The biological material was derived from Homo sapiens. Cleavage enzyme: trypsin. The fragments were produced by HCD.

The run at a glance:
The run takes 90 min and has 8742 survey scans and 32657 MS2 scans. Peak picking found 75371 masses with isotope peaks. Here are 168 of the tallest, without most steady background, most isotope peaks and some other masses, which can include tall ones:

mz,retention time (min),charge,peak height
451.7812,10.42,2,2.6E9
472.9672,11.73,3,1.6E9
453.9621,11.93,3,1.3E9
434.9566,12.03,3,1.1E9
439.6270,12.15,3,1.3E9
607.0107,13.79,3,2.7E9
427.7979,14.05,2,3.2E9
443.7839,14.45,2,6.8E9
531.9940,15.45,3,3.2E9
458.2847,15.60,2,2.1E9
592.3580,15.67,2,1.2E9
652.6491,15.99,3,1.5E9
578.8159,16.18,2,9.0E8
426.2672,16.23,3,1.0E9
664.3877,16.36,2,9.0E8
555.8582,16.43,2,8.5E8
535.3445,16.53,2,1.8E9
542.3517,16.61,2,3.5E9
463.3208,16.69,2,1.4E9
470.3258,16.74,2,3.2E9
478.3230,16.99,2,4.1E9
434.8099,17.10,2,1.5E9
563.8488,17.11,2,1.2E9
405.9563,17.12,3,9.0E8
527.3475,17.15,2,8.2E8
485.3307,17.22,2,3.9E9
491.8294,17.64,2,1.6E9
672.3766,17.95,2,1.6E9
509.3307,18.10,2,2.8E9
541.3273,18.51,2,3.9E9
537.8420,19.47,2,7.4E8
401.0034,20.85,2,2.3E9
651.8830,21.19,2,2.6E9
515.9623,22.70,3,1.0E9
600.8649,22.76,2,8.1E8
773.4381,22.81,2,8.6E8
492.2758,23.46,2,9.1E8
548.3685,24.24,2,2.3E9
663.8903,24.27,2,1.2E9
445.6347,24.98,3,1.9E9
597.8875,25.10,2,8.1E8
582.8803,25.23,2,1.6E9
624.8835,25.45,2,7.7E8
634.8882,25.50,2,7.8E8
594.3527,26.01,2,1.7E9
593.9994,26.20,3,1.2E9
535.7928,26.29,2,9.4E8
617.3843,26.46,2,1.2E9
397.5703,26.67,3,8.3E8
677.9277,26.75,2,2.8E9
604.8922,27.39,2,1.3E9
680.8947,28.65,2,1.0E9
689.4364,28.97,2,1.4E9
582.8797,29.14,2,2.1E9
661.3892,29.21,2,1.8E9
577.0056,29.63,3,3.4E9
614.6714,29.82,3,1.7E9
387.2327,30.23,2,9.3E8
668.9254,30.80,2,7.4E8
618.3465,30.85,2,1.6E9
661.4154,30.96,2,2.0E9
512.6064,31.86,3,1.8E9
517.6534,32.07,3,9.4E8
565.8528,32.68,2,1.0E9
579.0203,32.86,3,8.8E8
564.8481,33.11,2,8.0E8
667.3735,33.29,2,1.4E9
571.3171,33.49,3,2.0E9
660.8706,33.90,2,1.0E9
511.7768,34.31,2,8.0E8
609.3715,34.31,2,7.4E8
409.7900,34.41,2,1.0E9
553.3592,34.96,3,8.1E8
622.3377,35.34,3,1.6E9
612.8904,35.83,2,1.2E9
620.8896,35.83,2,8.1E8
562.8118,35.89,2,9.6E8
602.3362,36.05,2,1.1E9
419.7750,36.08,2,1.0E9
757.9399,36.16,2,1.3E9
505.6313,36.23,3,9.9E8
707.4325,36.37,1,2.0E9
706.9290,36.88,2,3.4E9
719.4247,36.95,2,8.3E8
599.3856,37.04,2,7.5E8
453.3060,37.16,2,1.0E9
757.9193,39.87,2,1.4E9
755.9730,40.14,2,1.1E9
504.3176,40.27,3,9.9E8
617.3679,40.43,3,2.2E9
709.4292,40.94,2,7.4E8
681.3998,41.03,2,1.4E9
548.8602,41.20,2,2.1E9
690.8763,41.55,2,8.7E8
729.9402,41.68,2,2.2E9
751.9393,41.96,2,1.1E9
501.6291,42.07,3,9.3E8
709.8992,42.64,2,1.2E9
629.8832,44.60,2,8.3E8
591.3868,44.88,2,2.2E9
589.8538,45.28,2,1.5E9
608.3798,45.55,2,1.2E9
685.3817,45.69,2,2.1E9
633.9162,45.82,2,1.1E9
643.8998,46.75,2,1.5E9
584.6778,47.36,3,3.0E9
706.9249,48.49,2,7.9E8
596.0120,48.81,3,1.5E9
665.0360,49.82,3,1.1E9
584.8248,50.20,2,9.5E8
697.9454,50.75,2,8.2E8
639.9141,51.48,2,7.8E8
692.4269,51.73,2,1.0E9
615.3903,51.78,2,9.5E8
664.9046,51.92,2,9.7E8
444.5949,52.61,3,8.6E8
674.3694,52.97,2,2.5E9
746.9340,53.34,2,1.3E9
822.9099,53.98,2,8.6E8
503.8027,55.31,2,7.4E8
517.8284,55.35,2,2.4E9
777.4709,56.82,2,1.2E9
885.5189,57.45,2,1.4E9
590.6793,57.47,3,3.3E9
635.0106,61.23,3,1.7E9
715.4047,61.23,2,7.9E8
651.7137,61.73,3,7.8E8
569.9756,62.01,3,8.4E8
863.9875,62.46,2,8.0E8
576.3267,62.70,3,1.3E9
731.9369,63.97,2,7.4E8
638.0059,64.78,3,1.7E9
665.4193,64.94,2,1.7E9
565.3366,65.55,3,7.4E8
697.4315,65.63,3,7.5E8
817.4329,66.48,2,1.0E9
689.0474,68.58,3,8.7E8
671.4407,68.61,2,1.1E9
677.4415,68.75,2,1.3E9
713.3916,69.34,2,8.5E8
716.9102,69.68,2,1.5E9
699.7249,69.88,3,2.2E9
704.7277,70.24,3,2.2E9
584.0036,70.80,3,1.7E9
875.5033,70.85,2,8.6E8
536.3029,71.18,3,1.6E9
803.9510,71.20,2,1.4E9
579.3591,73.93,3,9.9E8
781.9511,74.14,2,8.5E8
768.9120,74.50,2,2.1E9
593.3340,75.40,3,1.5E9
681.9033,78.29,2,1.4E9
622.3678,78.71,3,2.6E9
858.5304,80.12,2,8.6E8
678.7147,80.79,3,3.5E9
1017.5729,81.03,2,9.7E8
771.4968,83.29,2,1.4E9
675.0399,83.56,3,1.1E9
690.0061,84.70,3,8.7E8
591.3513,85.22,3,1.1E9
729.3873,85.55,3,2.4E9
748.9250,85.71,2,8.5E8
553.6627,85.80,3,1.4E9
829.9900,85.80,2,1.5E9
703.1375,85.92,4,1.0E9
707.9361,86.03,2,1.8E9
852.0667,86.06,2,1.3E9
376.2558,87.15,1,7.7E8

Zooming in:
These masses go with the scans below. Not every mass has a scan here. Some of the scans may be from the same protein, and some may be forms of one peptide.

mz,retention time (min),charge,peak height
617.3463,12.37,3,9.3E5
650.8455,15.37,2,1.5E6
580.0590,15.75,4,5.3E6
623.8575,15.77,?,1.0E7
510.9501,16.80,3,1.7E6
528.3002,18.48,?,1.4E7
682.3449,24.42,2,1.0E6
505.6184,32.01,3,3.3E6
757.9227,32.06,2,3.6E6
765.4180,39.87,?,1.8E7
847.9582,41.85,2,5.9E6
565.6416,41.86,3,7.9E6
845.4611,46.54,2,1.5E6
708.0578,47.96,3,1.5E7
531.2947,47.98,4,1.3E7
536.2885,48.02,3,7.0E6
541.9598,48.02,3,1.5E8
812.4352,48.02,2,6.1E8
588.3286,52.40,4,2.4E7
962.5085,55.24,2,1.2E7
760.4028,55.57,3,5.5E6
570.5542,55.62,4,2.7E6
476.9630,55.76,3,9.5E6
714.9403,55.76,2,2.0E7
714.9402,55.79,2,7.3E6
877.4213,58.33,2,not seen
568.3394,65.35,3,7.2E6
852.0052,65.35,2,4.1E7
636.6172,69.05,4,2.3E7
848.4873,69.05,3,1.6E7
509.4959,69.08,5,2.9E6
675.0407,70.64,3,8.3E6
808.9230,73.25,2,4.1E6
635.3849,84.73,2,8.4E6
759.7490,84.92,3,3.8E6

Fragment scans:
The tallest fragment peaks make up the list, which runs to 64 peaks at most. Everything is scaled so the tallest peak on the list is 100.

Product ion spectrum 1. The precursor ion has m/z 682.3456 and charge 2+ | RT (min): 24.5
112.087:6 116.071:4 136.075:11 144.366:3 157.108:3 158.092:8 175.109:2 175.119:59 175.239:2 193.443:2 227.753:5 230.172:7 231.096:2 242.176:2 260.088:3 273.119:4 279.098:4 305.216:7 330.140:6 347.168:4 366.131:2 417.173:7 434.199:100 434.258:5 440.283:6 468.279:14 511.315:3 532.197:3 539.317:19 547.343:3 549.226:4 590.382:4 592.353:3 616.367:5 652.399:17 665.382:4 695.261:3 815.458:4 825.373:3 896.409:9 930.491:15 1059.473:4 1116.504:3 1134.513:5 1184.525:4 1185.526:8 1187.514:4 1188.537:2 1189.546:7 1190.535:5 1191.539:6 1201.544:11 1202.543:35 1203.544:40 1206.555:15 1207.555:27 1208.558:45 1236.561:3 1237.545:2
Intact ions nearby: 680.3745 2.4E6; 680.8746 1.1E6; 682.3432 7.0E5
Candidates:
#1 (+304.21)-YAIYDSGDR (prob. 0.99)
Source protein: Nuclear RNA export factor 1 (NXF1, Q9UBU9)
Ion assignments: 112.09 [immonium R-NH3], 136.08 [immonium Y], 157.11 [y1-H2O], 158.09 [y1-NH3], 175.12 [y1], 260.09 [internal DSG], 273.12 [y2-NH3], 279.10 [internal YD], 305.22 [intact tag], 330.14 [y3-NH3], 347.17 [y3], 366.13 [internal YDS], 417.17 [y4-NH3], 434.20 [y4], 440.28 [a1], 468.28 [b1], 511.32 [a2], 532.20 [y5-NH3], 539.32 [b2], 549.23 [y5], 652.40 [b3], 695.26 [y6-NH3], 815.46 [b4], 825.37 [y7], 896.41 [y8], 930.49 [b5]

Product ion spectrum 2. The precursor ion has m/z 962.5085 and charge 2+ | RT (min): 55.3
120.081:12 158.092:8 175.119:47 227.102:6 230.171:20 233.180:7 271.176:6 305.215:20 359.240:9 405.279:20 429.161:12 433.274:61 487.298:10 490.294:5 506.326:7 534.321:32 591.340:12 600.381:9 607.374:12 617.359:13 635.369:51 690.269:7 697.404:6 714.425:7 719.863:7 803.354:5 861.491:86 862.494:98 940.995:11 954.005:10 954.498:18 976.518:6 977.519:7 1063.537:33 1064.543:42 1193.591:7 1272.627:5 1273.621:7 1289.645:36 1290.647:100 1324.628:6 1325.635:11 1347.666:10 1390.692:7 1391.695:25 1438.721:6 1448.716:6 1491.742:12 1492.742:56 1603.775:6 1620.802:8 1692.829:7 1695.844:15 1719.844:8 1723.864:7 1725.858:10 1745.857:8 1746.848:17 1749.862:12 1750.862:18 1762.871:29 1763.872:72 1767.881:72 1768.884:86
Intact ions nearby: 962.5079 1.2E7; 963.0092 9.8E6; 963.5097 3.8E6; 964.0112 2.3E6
Candidates:
#1 (+304.21)-QTTPESDFNLQALR (prob. 0.99)
Source protein: HAUS augmin-like complex subunit 6 (HAUS6, Q7Z4H7)
Ion assignments: 120.08 [immonium F], 158.09 [y1-NH3], 175.12 [y1], 271.18 [y2-NH3], 305.22 [intact tag], 359.24 [y3], 405.28 [a1], 429.16 [internal PESD], 433.27 [b1], 487.30 [y4], 506.33 [a2], 534.32 [b2], 600.38 [y5], 607.37 [a3], 617.36 [b3-H2O], 635.37 [b3], 690.27 [internal PESDFN], 697.40 [y6-NH3], 714.43 [y6], 861.49 [y7], 976.52 [y8], 977.52 [y8 isotope], 1272.63 [y11-NH3], 1273.62 [y11-NH3 isotope], 1289.65 [y11], 1324.63 [b9], 1390.69 [y12], 1491.74 [y13]

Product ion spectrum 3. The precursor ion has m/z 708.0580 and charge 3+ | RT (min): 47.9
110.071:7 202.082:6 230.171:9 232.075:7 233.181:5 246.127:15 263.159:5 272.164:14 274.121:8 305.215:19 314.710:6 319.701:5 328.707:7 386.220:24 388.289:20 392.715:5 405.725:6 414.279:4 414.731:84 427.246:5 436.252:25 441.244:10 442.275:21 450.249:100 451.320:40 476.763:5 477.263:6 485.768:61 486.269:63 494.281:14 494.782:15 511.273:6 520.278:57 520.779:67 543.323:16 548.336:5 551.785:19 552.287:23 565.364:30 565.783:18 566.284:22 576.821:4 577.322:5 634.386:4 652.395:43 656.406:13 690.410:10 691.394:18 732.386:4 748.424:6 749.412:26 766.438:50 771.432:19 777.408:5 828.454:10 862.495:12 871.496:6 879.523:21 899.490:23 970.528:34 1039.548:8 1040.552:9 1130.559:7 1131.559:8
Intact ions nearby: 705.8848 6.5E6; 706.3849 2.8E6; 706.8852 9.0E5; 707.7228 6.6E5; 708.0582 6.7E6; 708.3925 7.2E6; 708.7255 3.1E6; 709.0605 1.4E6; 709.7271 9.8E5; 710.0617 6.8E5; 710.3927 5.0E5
Candidates:
#1 (+304.21)-HTLDGAAC(+57.02)LLNSNK(+304.21) (prob. 0.99)
Source protein: MOB-like protein phocein (MOB4, Q9Y3A3)
Ion assignments: 110.07 [immonium H], 202.08 [internal NS], 232.08 [internal AC(+57.02)], 246.13 [internal C(+57.02)L-CO], 263.16 [b2-H2O++], 272.16 [b2++], 274.12 [internal C(+57.02)L], 305.22 [intact tag], 319.70 [b3-H2O++], 328.71 [b3++], 386.22 [b4++], 405.73 [b5-H2O++], 414.28 [a1], 414.73 [b5++], 441.24 [b6-H2O++], 442.28 [b1], 450.25 [b6++], 451.32 [y1], 476.76 [b7-H2O++], 485.77 [b7++], 486.27 [b7++ isotope], 543.32 [b2], 548.34 [y2-NH3], 565.36 [y2], 565.78 [b8++], 566.28 [b8++ isotope], 576.82 [y7++], 577.32 [y7++ isotope], 634.39 [y3-H2O], 652.40 [y3], 656.41 [b3], 748.42 [y4-H2O], 749.41 [y4-NH3], 766.44 [y4], 771.43 [b4], 828.45 [b5], 862.50 [y5-NH3], 871.50 [a6], 879.52 [y5], 899.49 [b6], 970.53 [b7], 1130.56 [b8], 1131.56 [b8 isotope]

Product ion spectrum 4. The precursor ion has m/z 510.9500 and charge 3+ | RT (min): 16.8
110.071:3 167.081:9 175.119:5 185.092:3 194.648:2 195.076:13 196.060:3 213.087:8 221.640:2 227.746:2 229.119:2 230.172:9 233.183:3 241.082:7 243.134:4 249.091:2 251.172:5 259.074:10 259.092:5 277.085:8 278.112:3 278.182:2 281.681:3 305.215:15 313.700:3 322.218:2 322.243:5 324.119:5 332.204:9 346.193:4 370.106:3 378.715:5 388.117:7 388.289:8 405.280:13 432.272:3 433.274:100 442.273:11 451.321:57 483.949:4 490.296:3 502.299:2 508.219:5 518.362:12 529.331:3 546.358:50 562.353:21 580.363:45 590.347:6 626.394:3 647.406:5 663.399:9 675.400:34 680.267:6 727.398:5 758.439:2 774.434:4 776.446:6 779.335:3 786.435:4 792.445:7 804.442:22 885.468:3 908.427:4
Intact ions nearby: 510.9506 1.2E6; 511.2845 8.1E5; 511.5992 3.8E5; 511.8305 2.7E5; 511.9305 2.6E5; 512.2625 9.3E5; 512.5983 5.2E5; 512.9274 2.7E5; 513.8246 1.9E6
Candidates:
#1 (+304.21)-QIEEM(+15.99)EK(+304.21) (prob. 0.99)
Source protein: Mitotic checkpoint serine/threonine-protein kinase BUB1 beta (BUB1B, O60566)
Ion assignments: 241.08 [internal EE-H2O], 243.13 [internal IE], 249.09 [internal EM(+15.99)-CO], 259.07 [internal EM(+15.99)-H2O], 259.09 [internal EE], 277.09 [internal EM(+15.99)], 281.68 [y2-H2O++], 305.22 [intact tag], 405.28 [a1], 433.27 [b1], 451.32 [y1], 518.36 [a2], 529.33 [b2-NH3], 546.36 [b2], 562.35 [y2-H2O], 580.36 [y2], 647.41 [a3], 663.40 [y3-CH4SO], 675.40 [b3], 727.40 [y3], 776.45 [a4], 786.44 [b4-H2O], 792.45 [y4-CH4SO], 804.44 [b4]

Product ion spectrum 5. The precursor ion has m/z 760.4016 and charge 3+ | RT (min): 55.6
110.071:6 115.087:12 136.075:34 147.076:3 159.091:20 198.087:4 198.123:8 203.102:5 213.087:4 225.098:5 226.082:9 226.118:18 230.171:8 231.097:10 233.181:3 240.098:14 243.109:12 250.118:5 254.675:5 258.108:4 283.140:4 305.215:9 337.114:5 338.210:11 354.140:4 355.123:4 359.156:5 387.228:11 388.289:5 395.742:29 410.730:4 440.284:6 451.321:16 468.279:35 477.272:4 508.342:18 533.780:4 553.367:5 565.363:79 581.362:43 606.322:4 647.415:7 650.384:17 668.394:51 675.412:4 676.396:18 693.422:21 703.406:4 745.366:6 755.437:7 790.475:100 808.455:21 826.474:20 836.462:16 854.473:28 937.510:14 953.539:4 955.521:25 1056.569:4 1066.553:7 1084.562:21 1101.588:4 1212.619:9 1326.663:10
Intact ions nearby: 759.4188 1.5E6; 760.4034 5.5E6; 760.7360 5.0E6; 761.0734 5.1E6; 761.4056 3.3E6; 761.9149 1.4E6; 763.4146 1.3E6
Candidates:
#1 (+304.21)-YISWTEQNYPQGGK(+304.21) (prob. 0.99)
Source protein: Mitotic checkpoint serine/threonine-protein kinase BUB1 beta (BUB1B, O60566)
Ion assignments: 136.08 [immonium Y], 159.09 [immonium W], 198.12 [internal PQ-CO], 203.10 [internal TE-CO], 213.09 [internal TE-H2O], 226.12 [internal PQ], 231.10 [internal TE], 240.10 [internal EQ-H2O], 243.11 [internal QN], 254.68 [y2++], 258.11 [internal EQ], 283.14 [internal PQG], 305.22 [intact tag], 359.16 [internal TEQ], 387.23 [y5-NH3++], 395.74 [y5++], 440.28 [a1], 451.32 [y1], 468.28 [b1], 477.27 [y6++], 508.34 [y2], 553.37 [a2], 565.36 [y3], 581.36 [b2], 650.38 [b3-H2O], 668.39 [b3], 675.41 [y4-H2O], 676.40 [y4-NH3], 693.42 [y4], 790.48 [y5], 826.47 [a4], 836.46 [b4-H2O], 854.47 [b4], 937.51 [b5-H2O], 953.54 [y6], 955.52 [b5], 1056.57 [a6], 1066.55 [b6-H2O], 1084.56 [b6], 1212.62 [b7], 1326.66 [b8]

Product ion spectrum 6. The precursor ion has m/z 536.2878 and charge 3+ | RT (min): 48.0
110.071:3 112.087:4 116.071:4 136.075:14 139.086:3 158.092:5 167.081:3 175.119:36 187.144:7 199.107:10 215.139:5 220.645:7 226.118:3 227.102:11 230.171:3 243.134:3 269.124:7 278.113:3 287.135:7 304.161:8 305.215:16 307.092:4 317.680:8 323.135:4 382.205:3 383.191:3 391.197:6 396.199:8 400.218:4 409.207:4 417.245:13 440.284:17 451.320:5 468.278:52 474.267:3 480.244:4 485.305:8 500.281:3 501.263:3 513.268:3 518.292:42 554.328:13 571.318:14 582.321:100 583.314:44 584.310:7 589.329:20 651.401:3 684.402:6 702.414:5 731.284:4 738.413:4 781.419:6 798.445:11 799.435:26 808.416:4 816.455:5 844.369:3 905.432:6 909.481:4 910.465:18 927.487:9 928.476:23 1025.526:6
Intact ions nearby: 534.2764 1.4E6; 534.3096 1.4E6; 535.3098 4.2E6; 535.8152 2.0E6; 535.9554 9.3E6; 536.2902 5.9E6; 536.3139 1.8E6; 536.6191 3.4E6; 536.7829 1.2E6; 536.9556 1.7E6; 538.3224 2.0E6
Candidates:
#1 (+304.21)-YNPEN(-17.03)LATLER (prob. 0.30)
Source protein: Eukaryotic translation initiation factor 3 subunit K (EIF3K, Q9UBQ5), if the peptide is right
Ion assignments: 112.09 [immonium R-NH3], 136.08 [immonium Y], 158.09 [y1-NH3], 175.12 [y1], 187.14 [internal TL-CO], 199.11 [internal PE-CO], 215.14 [internal TL], 227.10 [internal PE], 243.13 [internal LE], 287.14 [y2-NH3], 304.16 [y2], 305.22 [intact tag], 383.19 [internal N(-17.03)LAT], 400.22 [y7++], 417.25 [y3], 440.28 [a1], 468.28 [b1], 500.28 [y4-H2O], 501.26 [y4-NH3], 513.27 [y9++], 518.29 [y4], 554.33 [a2], 571.32 [y5-H2O], 582.32 [b2], 589.33 [y5], 684.40 [y6-H2O], 702.41 [y6], 781.42 [y7-H2O], 799.44 [y7], 808.42 [b4], 905.43 [b5], 910.47 [y8-H2O], 928.48 [y8], 1025.53 [y9]

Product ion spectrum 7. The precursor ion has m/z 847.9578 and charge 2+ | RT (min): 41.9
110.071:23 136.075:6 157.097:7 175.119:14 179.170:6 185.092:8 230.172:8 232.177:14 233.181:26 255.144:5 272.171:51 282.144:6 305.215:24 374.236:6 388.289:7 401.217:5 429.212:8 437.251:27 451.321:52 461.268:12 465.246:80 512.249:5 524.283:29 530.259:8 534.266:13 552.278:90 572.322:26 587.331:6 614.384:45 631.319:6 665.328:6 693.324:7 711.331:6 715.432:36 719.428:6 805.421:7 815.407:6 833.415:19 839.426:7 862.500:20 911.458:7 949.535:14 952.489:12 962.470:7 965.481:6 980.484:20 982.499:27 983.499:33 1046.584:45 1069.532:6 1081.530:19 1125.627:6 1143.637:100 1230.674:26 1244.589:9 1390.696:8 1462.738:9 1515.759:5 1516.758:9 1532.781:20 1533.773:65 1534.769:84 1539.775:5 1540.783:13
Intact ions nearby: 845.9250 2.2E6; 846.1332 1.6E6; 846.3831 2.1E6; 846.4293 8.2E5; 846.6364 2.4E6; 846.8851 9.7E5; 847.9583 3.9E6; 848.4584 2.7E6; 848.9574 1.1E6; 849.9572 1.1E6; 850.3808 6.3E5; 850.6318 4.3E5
Candidates:
#1 (+304.21)-C(+57.02)SPPSFTYK(+304.21) (prob. 0.99)
Source protein: Protein ITPRID2 (ITPRID2, P28290)
Ion assignments: 136.08 [immonium Y], 157.10 [internal SP-CO], 185.09 [internal SP], 282.14 [internal SPP], 305.22 [intact tag], 429.21 [internal PPSF], 437.25 [a1], 451.32 [y1], 465.25 [b1], 524.28 [a2], 530.26 [internal PPSFT], 534.27 [b2-H2O], 552.28 [b2], 572.32 [y7++], 614.38 [y2], 631.32 [b3-H2O], 693.32 [internal PPSFTY], 715.43 [y3], 805.42 [a5], 815.41 [b5-H2O], 833.42 [b5], 862.50 [y4], 949.54 [y5], 952.49 [a6], 962.47 [b6-H2O], 980.48 [b6], 1046.58 [y6], 1081.53 [b7], 1125.63 [y7-H2O], 1143.64 [y7], 1230.67 [y8], 1244.59 [b8]

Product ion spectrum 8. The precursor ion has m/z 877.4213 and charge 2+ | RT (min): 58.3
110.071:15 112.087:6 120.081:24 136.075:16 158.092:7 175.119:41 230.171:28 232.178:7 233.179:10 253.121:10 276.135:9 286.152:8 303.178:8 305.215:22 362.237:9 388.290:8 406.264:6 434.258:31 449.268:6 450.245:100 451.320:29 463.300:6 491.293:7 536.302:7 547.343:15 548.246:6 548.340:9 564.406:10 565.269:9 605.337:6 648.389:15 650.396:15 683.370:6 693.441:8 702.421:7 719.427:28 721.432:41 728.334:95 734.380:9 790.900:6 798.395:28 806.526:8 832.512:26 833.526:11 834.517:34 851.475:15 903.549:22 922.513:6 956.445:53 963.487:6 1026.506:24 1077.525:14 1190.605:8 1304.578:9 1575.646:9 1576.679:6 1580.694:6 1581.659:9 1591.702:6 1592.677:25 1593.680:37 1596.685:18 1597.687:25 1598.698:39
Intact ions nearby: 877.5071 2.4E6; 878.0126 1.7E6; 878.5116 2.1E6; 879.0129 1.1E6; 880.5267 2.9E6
Candidates:
#1 (+304.21)-GSSFDLDYDFQR (prob. 0.99)
Source protein: Isoform C1 of Heterogeneous nuclear ribonucleoproteins C1/C2 (HNRNPC, P07910-2)
Ion assignments: 112.09 [immonium R-NH3], 120.08 [immonium F], 136.08 [immonium Y], 158.09 [y1-NH3], 175.12 [y1], 286.15 [y2-NH3], 303.18 [y2], 305.22 [intact tag], 362.24 [b1], 449.27 [b2], 450.25 [y3], 536.30 [b3], 548.25 [y4-NH3], 565.27 [y4], 683.37 [b4], 728.33 [y5], 798.40 [b5], 956.45 [y7], 1026.51 [b7], 1304.58 [b9]

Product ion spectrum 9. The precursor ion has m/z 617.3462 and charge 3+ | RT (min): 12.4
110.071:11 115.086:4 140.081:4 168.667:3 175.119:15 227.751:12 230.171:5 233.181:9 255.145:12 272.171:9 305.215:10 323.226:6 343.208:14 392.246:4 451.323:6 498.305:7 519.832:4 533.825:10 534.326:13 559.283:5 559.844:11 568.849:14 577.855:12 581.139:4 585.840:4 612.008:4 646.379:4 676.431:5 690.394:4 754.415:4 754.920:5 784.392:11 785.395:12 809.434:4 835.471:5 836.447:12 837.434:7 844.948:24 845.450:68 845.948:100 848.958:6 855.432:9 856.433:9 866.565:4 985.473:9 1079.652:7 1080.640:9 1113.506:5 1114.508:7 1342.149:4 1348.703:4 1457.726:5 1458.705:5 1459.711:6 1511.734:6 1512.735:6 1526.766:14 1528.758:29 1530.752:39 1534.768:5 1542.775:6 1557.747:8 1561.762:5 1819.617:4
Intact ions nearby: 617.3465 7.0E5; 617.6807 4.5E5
Candidates:
#1 (+304.21)-K(+304.21)EEAPQSEAPR (prob. 0.99)
Source protein: Protein ITPRID2 (ITPRID2, P28290)
Ion assignments: 175.12 [y1], 255.15 [y2-NH3], 272.17 [y2], 305.22 [intact tag], 343.21 [y3], 498.31 [b3++], 533.83 [b4++], 534.33 [b4++ isotope], 559.28 [y5], 646.38 [b6++], 754.42 [b8++], 754.92 [b8++ isotope], 784.39 [y7], 855.43 [y8], 856.43 [y8 isotope], 866.57 [b2], 1113.51 [y10]

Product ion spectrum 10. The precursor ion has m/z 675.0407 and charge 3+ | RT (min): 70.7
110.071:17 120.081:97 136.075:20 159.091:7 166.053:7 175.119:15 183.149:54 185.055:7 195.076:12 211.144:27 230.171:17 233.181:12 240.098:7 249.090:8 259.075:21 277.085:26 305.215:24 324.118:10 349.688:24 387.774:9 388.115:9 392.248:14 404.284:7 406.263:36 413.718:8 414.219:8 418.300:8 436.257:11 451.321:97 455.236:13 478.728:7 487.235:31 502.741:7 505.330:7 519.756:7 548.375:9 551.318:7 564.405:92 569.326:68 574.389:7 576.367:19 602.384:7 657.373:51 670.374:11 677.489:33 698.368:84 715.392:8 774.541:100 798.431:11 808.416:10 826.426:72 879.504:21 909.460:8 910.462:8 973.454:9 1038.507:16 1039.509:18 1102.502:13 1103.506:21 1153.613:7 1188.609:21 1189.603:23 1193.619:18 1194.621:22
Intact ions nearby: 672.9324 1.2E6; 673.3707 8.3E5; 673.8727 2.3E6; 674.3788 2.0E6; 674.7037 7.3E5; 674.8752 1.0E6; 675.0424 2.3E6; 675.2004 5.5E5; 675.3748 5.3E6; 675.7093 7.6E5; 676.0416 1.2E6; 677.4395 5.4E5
Candidates:
#1 (+304.21)-TYEQM(+15.99)EFPLLK(+304.21) (prob. 0.99)
Source protein: Activity-dependent neuroprotector homeobox protein (ADNP, Q9H2P0)
Ion assignments: 120.08 [immonium F], 136.08 [immonium Y], 183.15 [internal PL-CO], 211.14 [internal PL], 249.09 [internal M(+15.99)E-CO], 259.08 [internal M(+15.99)E-H2O], 277.09 [internal M(+15.99)E], 305.22 [intact tag], 387.77 [y4++], 406.26 [b1], 451.32 [y1], 551.32 [b2-H2O], 564.41 [y2], 569.33 [b2], 670.37 [a3], 677.49 [y3], 698.37 [b3], 774.54 [y4], 798.43 [a4], 808.42 [b4-H2O], 826.43 [b4], 909.46 [b5-CH4SO], 910.46 [b5-CH4SO isotope], 973.45 [b5], 1038.51 [b6-CH4SO], 1039.51 [b6-CH4SO isotope], 1102.50 [b6]

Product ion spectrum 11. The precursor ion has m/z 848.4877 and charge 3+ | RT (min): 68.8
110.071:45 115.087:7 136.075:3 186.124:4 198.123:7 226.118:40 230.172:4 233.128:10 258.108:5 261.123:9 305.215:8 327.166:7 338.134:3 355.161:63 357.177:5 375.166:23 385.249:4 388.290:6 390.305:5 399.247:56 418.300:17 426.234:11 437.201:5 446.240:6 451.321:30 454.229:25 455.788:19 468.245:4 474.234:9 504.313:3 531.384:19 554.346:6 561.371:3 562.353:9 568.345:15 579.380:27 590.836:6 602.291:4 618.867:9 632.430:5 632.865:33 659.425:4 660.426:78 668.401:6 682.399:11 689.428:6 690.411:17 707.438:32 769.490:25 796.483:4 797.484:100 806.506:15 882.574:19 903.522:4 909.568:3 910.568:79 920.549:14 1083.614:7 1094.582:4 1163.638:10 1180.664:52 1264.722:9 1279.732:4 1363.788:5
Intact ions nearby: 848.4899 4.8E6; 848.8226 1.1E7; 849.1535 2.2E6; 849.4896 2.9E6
Candidates:
#1 (+304.21)-LLEHLPQEVPYNVQQK(+304.21) (prob. 0.99)
Source protein: GTPase Era, mitochondrial (ERAL1, O75616)
Ion assignments: 110.07 [immonium H], 136.08 [immonium Y], 198.12 [internal PQ-CO], 226.12 [internal PQ], 233.13 [internal PY-CO], 258.11 [internal QE], 261.12 [internal PY], 305.22 [intact tag], 355.16 [internal PQE], 357.18 [internal QEV], 375.17 [internal PYN], 390.31 [a1], 399.25 [b4++], 418.30 [b1], 451.32 [y1], 454.23 [internal PQEV], 455.79 [b5++], 468.25 [internal LPQE], 474.23 [internal VPYN], 504.31 [b6++], 531.38 [b2], 561.37 [y2-H2O], 562.35 [y2-NH3], 568.35 [b7++], 579.38 [y2], 590.84 [y7++], 602.29 [internal PYNVQ], 632.43 [a3], 632.87 [b8++], 660.43 [b3], 682.40 [b9++], 689.43 [y3-H2O], 690.41 [y3-NH3], 707.44 [y3], 769.49 [a4], 797.48 [b4], 806.51 [y4], 882.57 [a5], 903.52 [y5-NH3], 910.57 [b5], 920.55 [y5], 1083.61 [y6], 1163.64 [y7-NH3], 1180.66 [y7], 1264.72 [b8], 1279.73 [y8], 1363.79 [b9]

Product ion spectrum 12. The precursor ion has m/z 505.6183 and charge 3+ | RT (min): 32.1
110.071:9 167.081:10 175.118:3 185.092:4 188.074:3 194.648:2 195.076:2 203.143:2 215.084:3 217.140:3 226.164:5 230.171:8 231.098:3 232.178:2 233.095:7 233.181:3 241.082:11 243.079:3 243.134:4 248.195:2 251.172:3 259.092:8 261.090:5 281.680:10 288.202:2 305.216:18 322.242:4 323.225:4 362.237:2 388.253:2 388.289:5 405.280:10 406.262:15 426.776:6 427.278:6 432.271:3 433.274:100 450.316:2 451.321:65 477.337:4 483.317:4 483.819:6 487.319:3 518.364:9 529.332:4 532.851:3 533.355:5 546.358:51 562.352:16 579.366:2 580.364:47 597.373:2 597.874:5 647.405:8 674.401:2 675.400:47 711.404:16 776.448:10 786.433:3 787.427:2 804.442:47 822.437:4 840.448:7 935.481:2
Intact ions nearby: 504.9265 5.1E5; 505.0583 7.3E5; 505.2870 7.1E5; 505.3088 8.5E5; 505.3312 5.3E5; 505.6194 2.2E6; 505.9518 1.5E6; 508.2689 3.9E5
Against scan 4, the neutral mass is about 16.00 Da lighter. Shared peaks include that scan's b1, b2, b3, b4, y1 and y2. Moved by the same mass: that scan's y3 to 711.40.
Candidates:
#1 (+304.21)-QIEEMEK(+304.21) (prob. 0.99)
Source protein: Mitotic checkpoint serine/threonine-protein kinase BUB1 beta (BUB1B, O60566)
Ion assignments: 226.16 [y1++], 231.10 [internal EE-CO], 233.10 [internal EM-CO], 241.08 [internal EE-H2O], 243.08 [internal EM-H2O], 243.13 [internal IE], 259.09 [internal EE], 261.09 [internal EM], 281.68 [y2-H2O++], 305.22 [intact tag], 405.28 [a1], 433.27 [b1], 451.32 [y1], 518.36 [a2], 529.33 [b2-NH3], 546.36 [b2], 562.35 [y2-H2O], 580.36 [y2], 647.41 [a3], 675.40 [b3], 711.40 [y3], 776.45 [a4], 786.43 [b4-H2O], 804.44 [b4], 822.44 [y4-H2O], 840.45 [y4], 935.48 [b5]

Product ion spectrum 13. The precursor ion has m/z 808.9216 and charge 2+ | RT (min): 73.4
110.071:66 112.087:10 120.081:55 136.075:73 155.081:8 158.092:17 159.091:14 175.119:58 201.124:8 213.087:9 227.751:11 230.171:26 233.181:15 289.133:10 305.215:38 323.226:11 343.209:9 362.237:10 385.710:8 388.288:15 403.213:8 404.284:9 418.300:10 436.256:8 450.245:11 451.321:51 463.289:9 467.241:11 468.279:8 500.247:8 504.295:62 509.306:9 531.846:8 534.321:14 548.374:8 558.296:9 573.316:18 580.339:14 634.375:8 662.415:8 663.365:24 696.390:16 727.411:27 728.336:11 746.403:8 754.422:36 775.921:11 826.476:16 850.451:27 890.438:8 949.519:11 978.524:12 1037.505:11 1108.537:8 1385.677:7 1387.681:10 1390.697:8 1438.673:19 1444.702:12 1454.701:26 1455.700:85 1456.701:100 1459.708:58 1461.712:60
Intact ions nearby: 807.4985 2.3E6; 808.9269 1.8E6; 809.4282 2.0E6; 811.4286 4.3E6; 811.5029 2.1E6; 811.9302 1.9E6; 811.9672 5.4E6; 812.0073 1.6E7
Candidates:
#1 (+304.21)-GFAFVQYVN(-17.03)ER (prob. 0.60)
#2 (+304.21)-GFAFVQ(-17.03)YVNER (prob. 0.10)
Same sequence; the site is what is uncertain.
Source protein: Isoform C1 of Heterogeneous nuclear ribonucleoproteins C1/C2 (HNRNPC, P07910-2) (or a close relative), if the peptide is right
Ion assignments (top candidate): 112.09 [immonium R-NH3], 120.08 [immonium F], 136.08 [immonium Y], 158.09 [y1-NH3], 175.12 [y1], 305.22 [intact tag], 362.24 [b1], 500.25 [y4], 509.31 [b2], 580.34 [b3], 727.41 [b4], 826.48 [b5], 890.44 [y7], 1037.51 [y8], 1108.54 [y9]

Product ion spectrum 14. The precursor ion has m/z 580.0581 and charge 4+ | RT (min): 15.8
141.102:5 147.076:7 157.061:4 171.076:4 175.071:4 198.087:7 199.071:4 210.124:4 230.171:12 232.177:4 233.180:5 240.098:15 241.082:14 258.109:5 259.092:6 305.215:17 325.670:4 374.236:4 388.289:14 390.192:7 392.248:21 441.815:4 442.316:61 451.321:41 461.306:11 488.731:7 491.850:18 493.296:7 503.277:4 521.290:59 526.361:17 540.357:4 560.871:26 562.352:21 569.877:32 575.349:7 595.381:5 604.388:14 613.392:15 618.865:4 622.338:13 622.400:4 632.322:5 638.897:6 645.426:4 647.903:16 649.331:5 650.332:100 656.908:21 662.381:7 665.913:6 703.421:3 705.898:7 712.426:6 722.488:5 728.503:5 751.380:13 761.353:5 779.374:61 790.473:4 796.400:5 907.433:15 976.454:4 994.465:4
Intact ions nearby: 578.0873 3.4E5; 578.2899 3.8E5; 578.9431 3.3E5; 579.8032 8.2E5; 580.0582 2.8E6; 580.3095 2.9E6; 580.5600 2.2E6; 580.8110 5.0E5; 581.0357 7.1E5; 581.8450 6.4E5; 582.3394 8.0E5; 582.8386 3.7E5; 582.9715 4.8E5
Candidates:
#1 (+304.21)-SEEEQSSSS(+79.97)VK(+304.21)K(+304.21) (prob. 0.95)
Source protein: Isoform C1 of Heterogeneous nuclear ribonucleoproteins C1/C2 (HNRNPC, P07910-2) (or a close relative)
Ion assignments: 147.08 [internal SS-CO], 157.06 [internal SS-H2O], 175.07 [internal SS], 240.10 [internal EQ-H2O], 241.08 [internal EE-H2O], 258.11 [internal EQ], 259.09 [internal EE], 305.22 [intact tag], 392.25 [b1], 442.32 [y2++], 451.32 [y1], 491.85 [y3++], 493.30 [a2], 503.28 [b2-H2O], 521.29 [b2], 526.36 [y4-H3PO4++], 569.88 [y5-H3PO4++], 575.35 [y4++], 613.39 [y6-H3PO4++], 618.87 [y5++], 622.34 [a3], 632.32 [b3-H2O], 650.33 [b3], 656.91 [y7-H3PO4++], 662.38 [y6++], 705.90 [y7++], 751.38 [a4], 779.37 [b4], 907.43 [b5], 976.45 [b6-H2O], 994.47 [b6]

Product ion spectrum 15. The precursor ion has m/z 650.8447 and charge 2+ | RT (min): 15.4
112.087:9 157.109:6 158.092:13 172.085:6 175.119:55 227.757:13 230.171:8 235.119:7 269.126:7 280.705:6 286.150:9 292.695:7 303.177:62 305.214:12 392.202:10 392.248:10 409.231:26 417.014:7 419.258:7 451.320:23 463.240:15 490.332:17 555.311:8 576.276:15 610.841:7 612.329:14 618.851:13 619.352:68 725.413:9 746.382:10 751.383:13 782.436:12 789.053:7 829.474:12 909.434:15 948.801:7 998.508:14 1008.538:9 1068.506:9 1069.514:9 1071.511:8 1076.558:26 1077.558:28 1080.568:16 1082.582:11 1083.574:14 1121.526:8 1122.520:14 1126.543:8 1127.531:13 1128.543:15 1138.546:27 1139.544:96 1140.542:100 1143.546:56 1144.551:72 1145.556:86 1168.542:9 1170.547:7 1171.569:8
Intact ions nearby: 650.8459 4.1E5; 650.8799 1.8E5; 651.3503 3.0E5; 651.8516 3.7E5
Candidates:
#1 (+304.21)-SYGLGSEQR (prob. 0.99)
Source protein: Activity-dependent neuroprotector homeobox protein (ADNP, Q9H2P0)
Ion assignments: 112.09 [immonium R-NH3], 157.11 [y1-H2O], 158.09 [y1-NH3], 175.12 [y1], 286.15 [y2-NH3], 303.18 [y2], 305.21 [intact tag], 392.25 [b1], 555.31 [b2], 576.28 [y5], 612.33 [b3], 725.41 [b4], 746.38 [y7], 782.44 [b5], 909.43 [y8], 998.51 [b7]

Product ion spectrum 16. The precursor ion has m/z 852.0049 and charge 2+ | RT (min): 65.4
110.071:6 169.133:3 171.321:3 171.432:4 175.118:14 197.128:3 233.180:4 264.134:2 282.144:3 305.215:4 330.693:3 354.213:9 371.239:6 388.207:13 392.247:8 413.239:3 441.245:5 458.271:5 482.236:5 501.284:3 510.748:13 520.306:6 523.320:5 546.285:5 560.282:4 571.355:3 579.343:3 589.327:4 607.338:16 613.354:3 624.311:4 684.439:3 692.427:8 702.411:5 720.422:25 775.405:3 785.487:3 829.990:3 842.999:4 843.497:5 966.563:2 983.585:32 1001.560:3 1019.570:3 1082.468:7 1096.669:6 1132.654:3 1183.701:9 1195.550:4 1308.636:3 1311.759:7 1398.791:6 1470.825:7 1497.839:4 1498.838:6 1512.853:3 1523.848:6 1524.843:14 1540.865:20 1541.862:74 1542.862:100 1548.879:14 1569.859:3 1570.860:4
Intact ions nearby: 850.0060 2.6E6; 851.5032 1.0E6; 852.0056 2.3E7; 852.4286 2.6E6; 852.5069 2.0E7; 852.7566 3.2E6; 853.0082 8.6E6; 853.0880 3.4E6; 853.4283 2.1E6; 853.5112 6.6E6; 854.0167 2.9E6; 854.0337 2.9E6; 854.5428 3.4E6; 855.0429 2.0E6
Candidates:
#1 (+304.21)-SQSLPTTLLSPVR (prob. 0.99)
Source protein: Protein ITPRID2 (ITPRID2, P28290)
Ion assignments: 175.12 [y1], 305.22 [intact tag], 354.21 [y3-NH3], 371.24 [y3], 392.25 [b1], 413.24 [internal LPTT], 441.25 [y4-NH3], 458.27 [y4], 520.31 [b2], 571.36 [y5], 579.34 [a3], 589.33 [b3-H2O], 607.34 [b3], 613.35 [internal PTTLLS], 684.44 [y6], 692.43 [a4], 702.41 [b4-H2O], 720.42 [b4], 785.49 [y7], 843.00 [parent-H2O++], 843.50 [parent-NH3++], 966.56 [y9-NH3], 983.59 [y9], 1001.56 [b7-H2O], 1019.57 [b7], 1096.67 [y10], 1132.65 [b8], 1183.70 [y11], 1311.76 [y12]

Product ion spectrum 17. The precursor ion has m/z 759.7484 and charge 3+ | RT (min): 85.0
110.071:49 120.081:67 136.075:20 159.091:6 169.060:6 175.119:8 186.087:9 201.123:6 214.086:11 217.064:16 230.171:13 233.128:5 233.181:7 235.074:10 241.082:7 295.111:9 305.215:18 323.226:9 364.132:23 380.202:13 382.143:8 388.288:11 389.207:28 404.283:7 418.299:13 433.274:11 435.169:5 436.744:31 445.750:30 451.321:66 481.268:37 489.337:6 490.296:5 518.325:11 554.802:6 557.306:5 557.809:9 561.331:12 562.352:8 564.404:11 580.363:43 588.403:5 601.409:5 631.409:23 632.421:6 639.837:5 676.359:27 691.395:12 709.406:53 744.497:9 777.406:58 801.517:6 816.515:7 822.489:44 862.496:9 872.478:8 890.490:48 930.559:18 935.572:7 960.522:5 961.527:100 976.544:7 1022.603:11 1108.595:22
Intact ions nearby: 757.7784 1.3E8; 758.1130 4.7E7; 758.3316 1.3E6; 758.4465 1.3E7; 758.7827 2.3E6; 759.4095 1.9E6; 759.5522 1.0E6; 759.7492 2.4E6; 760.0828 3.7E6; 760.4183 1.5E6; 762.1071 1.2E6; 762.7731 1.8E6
Candidates:
#1 (+304.21)-QGADTLAFM(+15.99)SLLEEK(+304.21) (prob. 0.99)
Source protein: Metaxin-1 (MTX1, Q13505)
Ion assignments: 120.08 [immonium F], 201.12 [internal SL], 217.06 [internal M(+15.99)S-H2O], 235.07 [internal M(+15.99)S], 295.11 [internal FM(+15.99)], 305.22 [intact tag], 364.13 [internal FM(+15.99)S-H2O], 382.14 [internal FM(+15.99)S], 433.27 [b1], 451.32 [y1], 490.30 [b2], 561.33 [b3], 562.35 [y2-H2O], 580.36 [y2], 676.36 [b4], 691.40 [y3-H2O], 709.41 [y3], 777.41 [b5], 822.49 [y4], 862.50 [a6], 872.48 [b6-H2O], 890.49 [b6], 935.57 [y5], 961.53 [b7], 1022.60 [y6], 1108.60 [b8]

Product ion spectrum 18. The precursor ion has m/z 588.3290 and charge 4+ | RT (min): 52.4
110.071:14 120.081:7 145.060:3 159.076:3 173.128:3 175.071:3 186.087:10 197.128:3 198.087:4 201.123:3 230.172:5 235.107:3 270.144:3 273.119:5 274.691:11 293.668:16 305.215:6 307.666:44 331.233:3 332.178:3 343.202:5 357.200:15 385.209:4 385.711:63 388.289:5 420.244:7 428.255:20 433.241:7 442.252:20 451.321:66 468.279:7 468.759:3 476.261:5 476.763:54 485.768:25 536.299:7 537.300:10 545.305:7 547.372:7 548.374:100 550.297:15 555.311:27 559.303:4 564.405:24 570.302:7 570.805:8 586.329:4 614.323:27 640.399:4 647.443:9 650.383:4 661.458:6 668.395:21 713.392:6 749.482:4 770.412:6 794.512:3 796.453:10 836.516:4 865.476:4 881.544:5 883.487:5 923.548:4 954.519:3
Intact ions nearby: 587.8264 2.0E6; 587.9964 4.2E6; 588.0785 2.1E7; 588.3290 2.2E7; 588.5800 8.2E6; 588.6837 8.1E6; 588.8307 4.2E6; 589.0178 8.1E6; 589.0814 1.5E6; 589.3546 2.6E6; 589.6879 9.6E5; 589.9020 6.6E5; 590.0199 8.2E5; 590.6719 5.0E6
Candidates:
#1 (+304.21)-YSLQSANASSLSSGQLK(+304.21) selected as M+1 (prob. 0.98)
Source protein: Activity-dependent neuroprotector homeobox protein (ADNP, Q9H2P0)
Ion assignments: 273.12 [internal SAN], 305.22 [intact tag], 451.32 [y1], 468.28 [b1], 537.30 [b2-H2O], 555.31 [b2], 564.41 [y2], 640.40 [a3], 650.38 [b3-H2O], 668.40 [b3], 749.48 [y4], 796.45 [b4], 836.52 [y5], 865.48 [b5-H2O], 883.49 [b5], 923.55 [y6], 954.52 [b6]

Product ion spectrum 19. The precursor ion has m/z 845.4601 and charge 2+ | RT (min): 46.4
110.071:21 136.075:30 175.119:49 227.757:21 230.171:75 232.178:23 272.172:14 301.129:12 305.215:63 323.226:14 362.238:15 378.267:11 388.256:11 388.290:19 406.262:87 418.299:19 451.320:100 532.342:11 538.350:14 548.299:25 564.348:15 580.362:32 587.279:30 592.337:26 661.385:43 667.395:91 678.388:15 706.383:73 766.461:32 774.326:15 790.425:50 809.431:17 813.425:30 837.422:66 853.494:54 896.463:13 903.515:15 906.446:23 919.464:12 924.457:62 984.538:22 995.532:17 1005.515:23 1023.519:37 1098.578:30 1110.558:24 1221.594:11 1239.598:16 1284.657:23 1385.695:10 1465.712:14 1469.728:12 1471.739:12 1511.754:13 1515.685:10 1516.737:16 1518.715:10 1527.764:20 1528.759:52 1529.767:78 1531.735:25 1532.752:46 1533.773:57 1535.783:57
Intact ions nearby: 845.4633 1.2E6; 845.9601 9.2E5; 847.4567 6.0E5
Candidates:
#1 (+304.21)-TWNMSVSEK(+304.21) (prob. 0.99)
Source protein: Threonine synthase-like 1 (THNSL1, Q8IYQ7)
Ion assignments: 301.13 [internal WN], 305.22 [intact tag], 378.27 [a1], 406.26 [b1], 451.32 [y1], 564.35 [a2], 580.36 [y2], 592.34 [b2], 667.40 [y3], 678.39 [a3], 706.38 [b3], 766.46 [y4], 809.43 [a4], 837.42 [b4], 853.49 [y5], 896.46 [a5], 906.45 [b5-H2O], 924.46 [b5], 984.54 [y6], 995.53 [a6], 1005.52 [b6-H2O], 1023.52 [b6], 1098.58 [y7], 1110.56 [b7], 1221.59 [b8-H2O], 1239.60 [b8], 1284.66 [y8]

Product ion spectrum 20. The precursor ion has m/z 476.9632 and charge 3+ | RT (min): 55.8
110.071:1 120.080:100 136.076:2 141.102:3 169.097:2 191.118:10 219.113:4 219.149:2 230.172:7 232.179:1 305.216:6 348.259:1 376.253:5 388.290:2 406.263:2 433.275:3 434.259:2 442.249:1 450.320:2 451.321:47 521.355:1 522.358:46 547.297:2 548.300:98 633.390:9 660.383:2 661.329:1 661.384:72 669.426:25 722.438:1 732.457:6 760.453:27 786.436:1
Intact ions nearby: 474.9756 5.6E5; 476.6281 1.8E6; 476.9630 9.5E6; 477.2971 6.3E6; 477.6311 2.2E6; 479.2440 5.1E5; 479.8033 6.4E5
Candidates:
#1 (+304.21)-AGDLVFAK(+304.21) (prob. 0.99)
Source protein: Hepatoma-derived growth factor-related protein 3 (HDGFL3, Q9Y3E1)
Ion assignments: 120.08 [immonium F], 191.12 [internal FA-CO], 219.11 [internal FA], 305.22 [intact tag], 348.26 [a1], 376.25 [b1], 433.28 [b2], 451.32 [y1], 522.36 [y2], 548.30 [b3], 633.39 [a4], 661.38 [b4], 669.43 [y3], 732.46 [a5], 760.45 [b5]

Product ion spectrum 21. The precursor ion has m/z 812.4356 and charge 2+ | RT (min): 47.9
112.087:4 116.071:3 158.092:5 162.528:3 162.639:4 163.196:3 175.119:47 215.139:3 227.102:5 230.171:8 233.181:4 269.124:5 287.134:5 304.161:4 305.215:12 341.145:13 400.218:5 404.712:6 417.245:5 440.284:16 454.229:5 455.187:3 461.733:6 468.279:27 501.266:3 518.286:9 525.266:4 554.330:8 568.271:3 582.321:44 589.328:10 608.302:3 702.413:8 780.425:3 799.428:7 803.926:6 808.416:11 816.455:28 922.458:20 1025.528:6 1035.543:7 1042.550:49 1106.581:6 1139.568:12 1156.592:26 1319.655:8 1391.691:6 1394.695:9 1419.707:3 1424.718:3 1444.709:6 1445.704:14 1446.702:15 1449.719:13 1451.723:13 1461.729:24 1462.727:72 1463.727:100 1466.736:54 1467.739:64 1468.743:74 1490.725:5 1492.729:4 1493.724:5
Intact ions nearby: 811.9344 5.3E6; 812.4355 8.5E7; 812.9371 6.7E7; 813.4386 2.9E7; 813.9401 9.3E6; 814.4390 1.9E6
Candidates:
#1 (+304.21)-YNPENLATLER (prob. 0.99)
Source protein: Eukaryotic translation initiation factor 3 subunit K (EIF3K, Q9UBQ5)
Ion assignments: 112.09 [immonium R-NH3], 158.09 [y1-NH3], 175.12 [y1], 287.13 [y2-NH3], 304.16 [y2], 305.22 [intact tag], 341.15 [internal NPE], 400.22 [y3-NH3], 417.25 [y3], 440.28 [a1], 454.23 [internal PENL], 455.19 [internal NPEN], 468.28 [b1], 501.27 [y4-NH3], 525.27 [internal PENLA], 554.33 [a2], 582.32 [b2], 589.33 [y5], 702.41 [y6], 780.43 [a4], 799.43 [y7-NH3], 803.93 [parent-NH3++], 808.42 [b4], 816.46 [y7], 922.46 [b5], 1025.53 [y9-NH3], 1035.54 [b6], 1042.55 [y9], 1106.58 [b7], 1139.57 [y10-NH3], 1156.59 [y10]

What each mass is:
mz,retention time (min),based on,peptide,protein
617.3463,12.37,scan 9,(+304.21)-K(+304.21)EEAPQSEAPR,ITPRID2
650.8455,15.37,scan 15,(+304.21)-SYGLGSEQR,ADNP
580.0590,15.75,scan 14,(+304.21)-SEEEQSSSS(+79.97)VK(+304.21)K(+304.21),HNRNPC (or a close relative)
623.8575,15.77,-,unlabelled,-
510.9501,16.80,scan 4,(+304.21)-QIEEM(+15.99)EK(+304.21),BUB1B
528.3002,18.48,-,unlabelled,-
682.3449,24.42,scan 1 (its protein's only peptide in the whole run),(+304.21)-YAIYDSGDR,NXF1 (rests on one peptide)
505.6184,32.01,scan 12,(+304.21)-QIEEMEK(+304.21),BUB1B
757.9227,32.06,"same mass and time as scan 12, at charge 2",(+304.21)-QIEEMEK(+304.21),BUB1B
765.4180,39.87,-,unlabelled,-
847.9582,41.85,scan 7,(+304.21)-C(+57.02)SPPSFTYK(+304.21),ITPRID2
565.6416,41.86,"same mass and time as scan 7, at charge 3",(+304.21)-C(+57.02)SPPSFTYK(+304.21),ITPRID2
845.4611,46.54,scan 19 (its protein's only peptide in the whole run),(+304.21)-TWNMSVSEK(+304.21),THNSL1 (rests on one peptide)
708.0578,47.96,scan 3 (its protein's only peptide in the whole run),(+304.21)-HTLDGAAC(+57.02)LLNSNK(+304.21),MOB4 (rests on one peptide)
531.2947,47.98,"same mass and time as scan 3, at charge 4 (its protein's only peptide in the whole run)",(+304.21)-HTLDGAAC(+57.02)LLNSNK(+304.21),MOB4 (rests on one peptide)
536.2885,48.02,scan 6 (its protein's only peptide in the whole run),(+304.21)-YNPEN(-17.03)LATLER (only a guess),"EIF3K, if the peptide is right (rests on one peptide)"
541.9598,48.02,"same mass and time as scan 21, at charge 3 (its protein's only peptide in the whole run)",(+304.21)-YNPENLATLER,EIF3K (rests on one peptide)
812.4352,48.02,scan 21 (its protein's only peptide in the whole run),(+304.21)-YNPENLATLER,EIF3K (rests on one peptide)
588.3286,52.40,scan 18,(+304.21)-YSLQSANASSLSSGQLK(+304.21) selected as M+1,ADNP
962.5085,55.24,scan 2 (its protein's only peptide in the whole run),(+304.21)-QTTPESDFNLQALR,HAUS6 (rests on one peptide)
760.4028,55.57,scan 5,(+304.21)-YISWTEQNYPQGGK(+304.21),BUB1B
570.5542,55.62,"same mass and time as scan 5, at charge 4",(+304.21)-YISWTEQNYPQGGK(+304.21),BUB1B
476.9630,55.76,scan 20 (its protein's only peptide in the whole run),(+304.21)-AGDLVFAK(+304.21),HDGFL3 (rests on one peptide)
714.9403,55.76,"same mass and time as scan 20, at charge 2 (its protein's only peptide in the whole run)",(+304.21)-AGDLVFAK(+304.21),HDGFL3 (rests on one peptide)
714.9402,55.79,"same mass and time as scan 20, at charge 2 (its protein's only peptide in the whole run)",(+304.21)-AGDLVFAK(+304.21),HDGFL3 (rests on one peptide)
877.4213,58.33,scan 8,(+304.21)-GSSFDLDYDFQR,HNRNPC
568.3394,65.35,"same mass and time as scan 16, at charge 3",(+304.21)-SQSLPTTLLSPVR,ITPRID2
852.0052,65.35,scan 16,(+304.21)-SQSLPTTLLSPVR,ITPRID2
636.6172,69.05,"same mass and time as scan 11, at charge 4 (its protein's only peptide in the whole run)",(+304.21)-LLEHLPQEVPYNVQQK(+304.21),ERAL1 (rests on one peptide)
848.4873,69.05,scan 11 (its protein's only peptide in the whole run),(+304.21)-LLEHLPQEVPYNVQQK(+304.21),ERAL1 (rests on one peptide)
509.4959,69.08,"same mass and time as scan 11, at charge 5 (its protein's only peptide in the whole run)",(+304.21)-LLEHLPQEVPYNVQQK(+304.21),ERAL1 (rests on one peptide)
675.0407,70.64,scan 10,(+304.21)-TYEQM(+15.99)EFPLLK(+304.21),ADNP
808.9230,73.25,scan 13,(+304.21)-GFAFVQYVN(-17.03)ER (uncertain),"HNRNPC (or a close relative), if the peptide is right"
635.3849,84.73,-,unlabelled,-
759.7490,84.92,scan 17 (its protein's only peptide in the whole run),(+304.21)-QGADTLAFM(+15.99)SLLEEK(+304.21),MTX1 (rests on one peptide)

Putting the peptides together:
- Scans 4, 5 and 12: 2 peptides of Mitotic checkpoint serine/threonine-protein kinase BUB1 beta (BUB1B, O60566). These scans cover residues 81-94 and 445-451 of its 1050 residues.
- Scans 7, 9 and 16: 3 peptides of Protein ITPRID2 (ITPRID2, P28290). These scans cover residues 737-749, 766-774 and 809-819 of its 1259 residues.
- Scans 8 and 14: 2 peptides of Isoform C1 of Heterogeneous nuclear ribonucleoproteins C1/C2 (HNRNPC, P07910-2). These scans cover residues 106-117 and 220-231 of its 293 residues. 1 of the peptides could also come from a close relative. Scan 13 may belong here too.
- Scans 10, 15 and 18: 3 peptides of Activity-dependent neuroprotector homeobox protein (ADNP, Q9H2P0). These scans cover residues 377-385, 392-408 and 718-728 of its 1102 residues.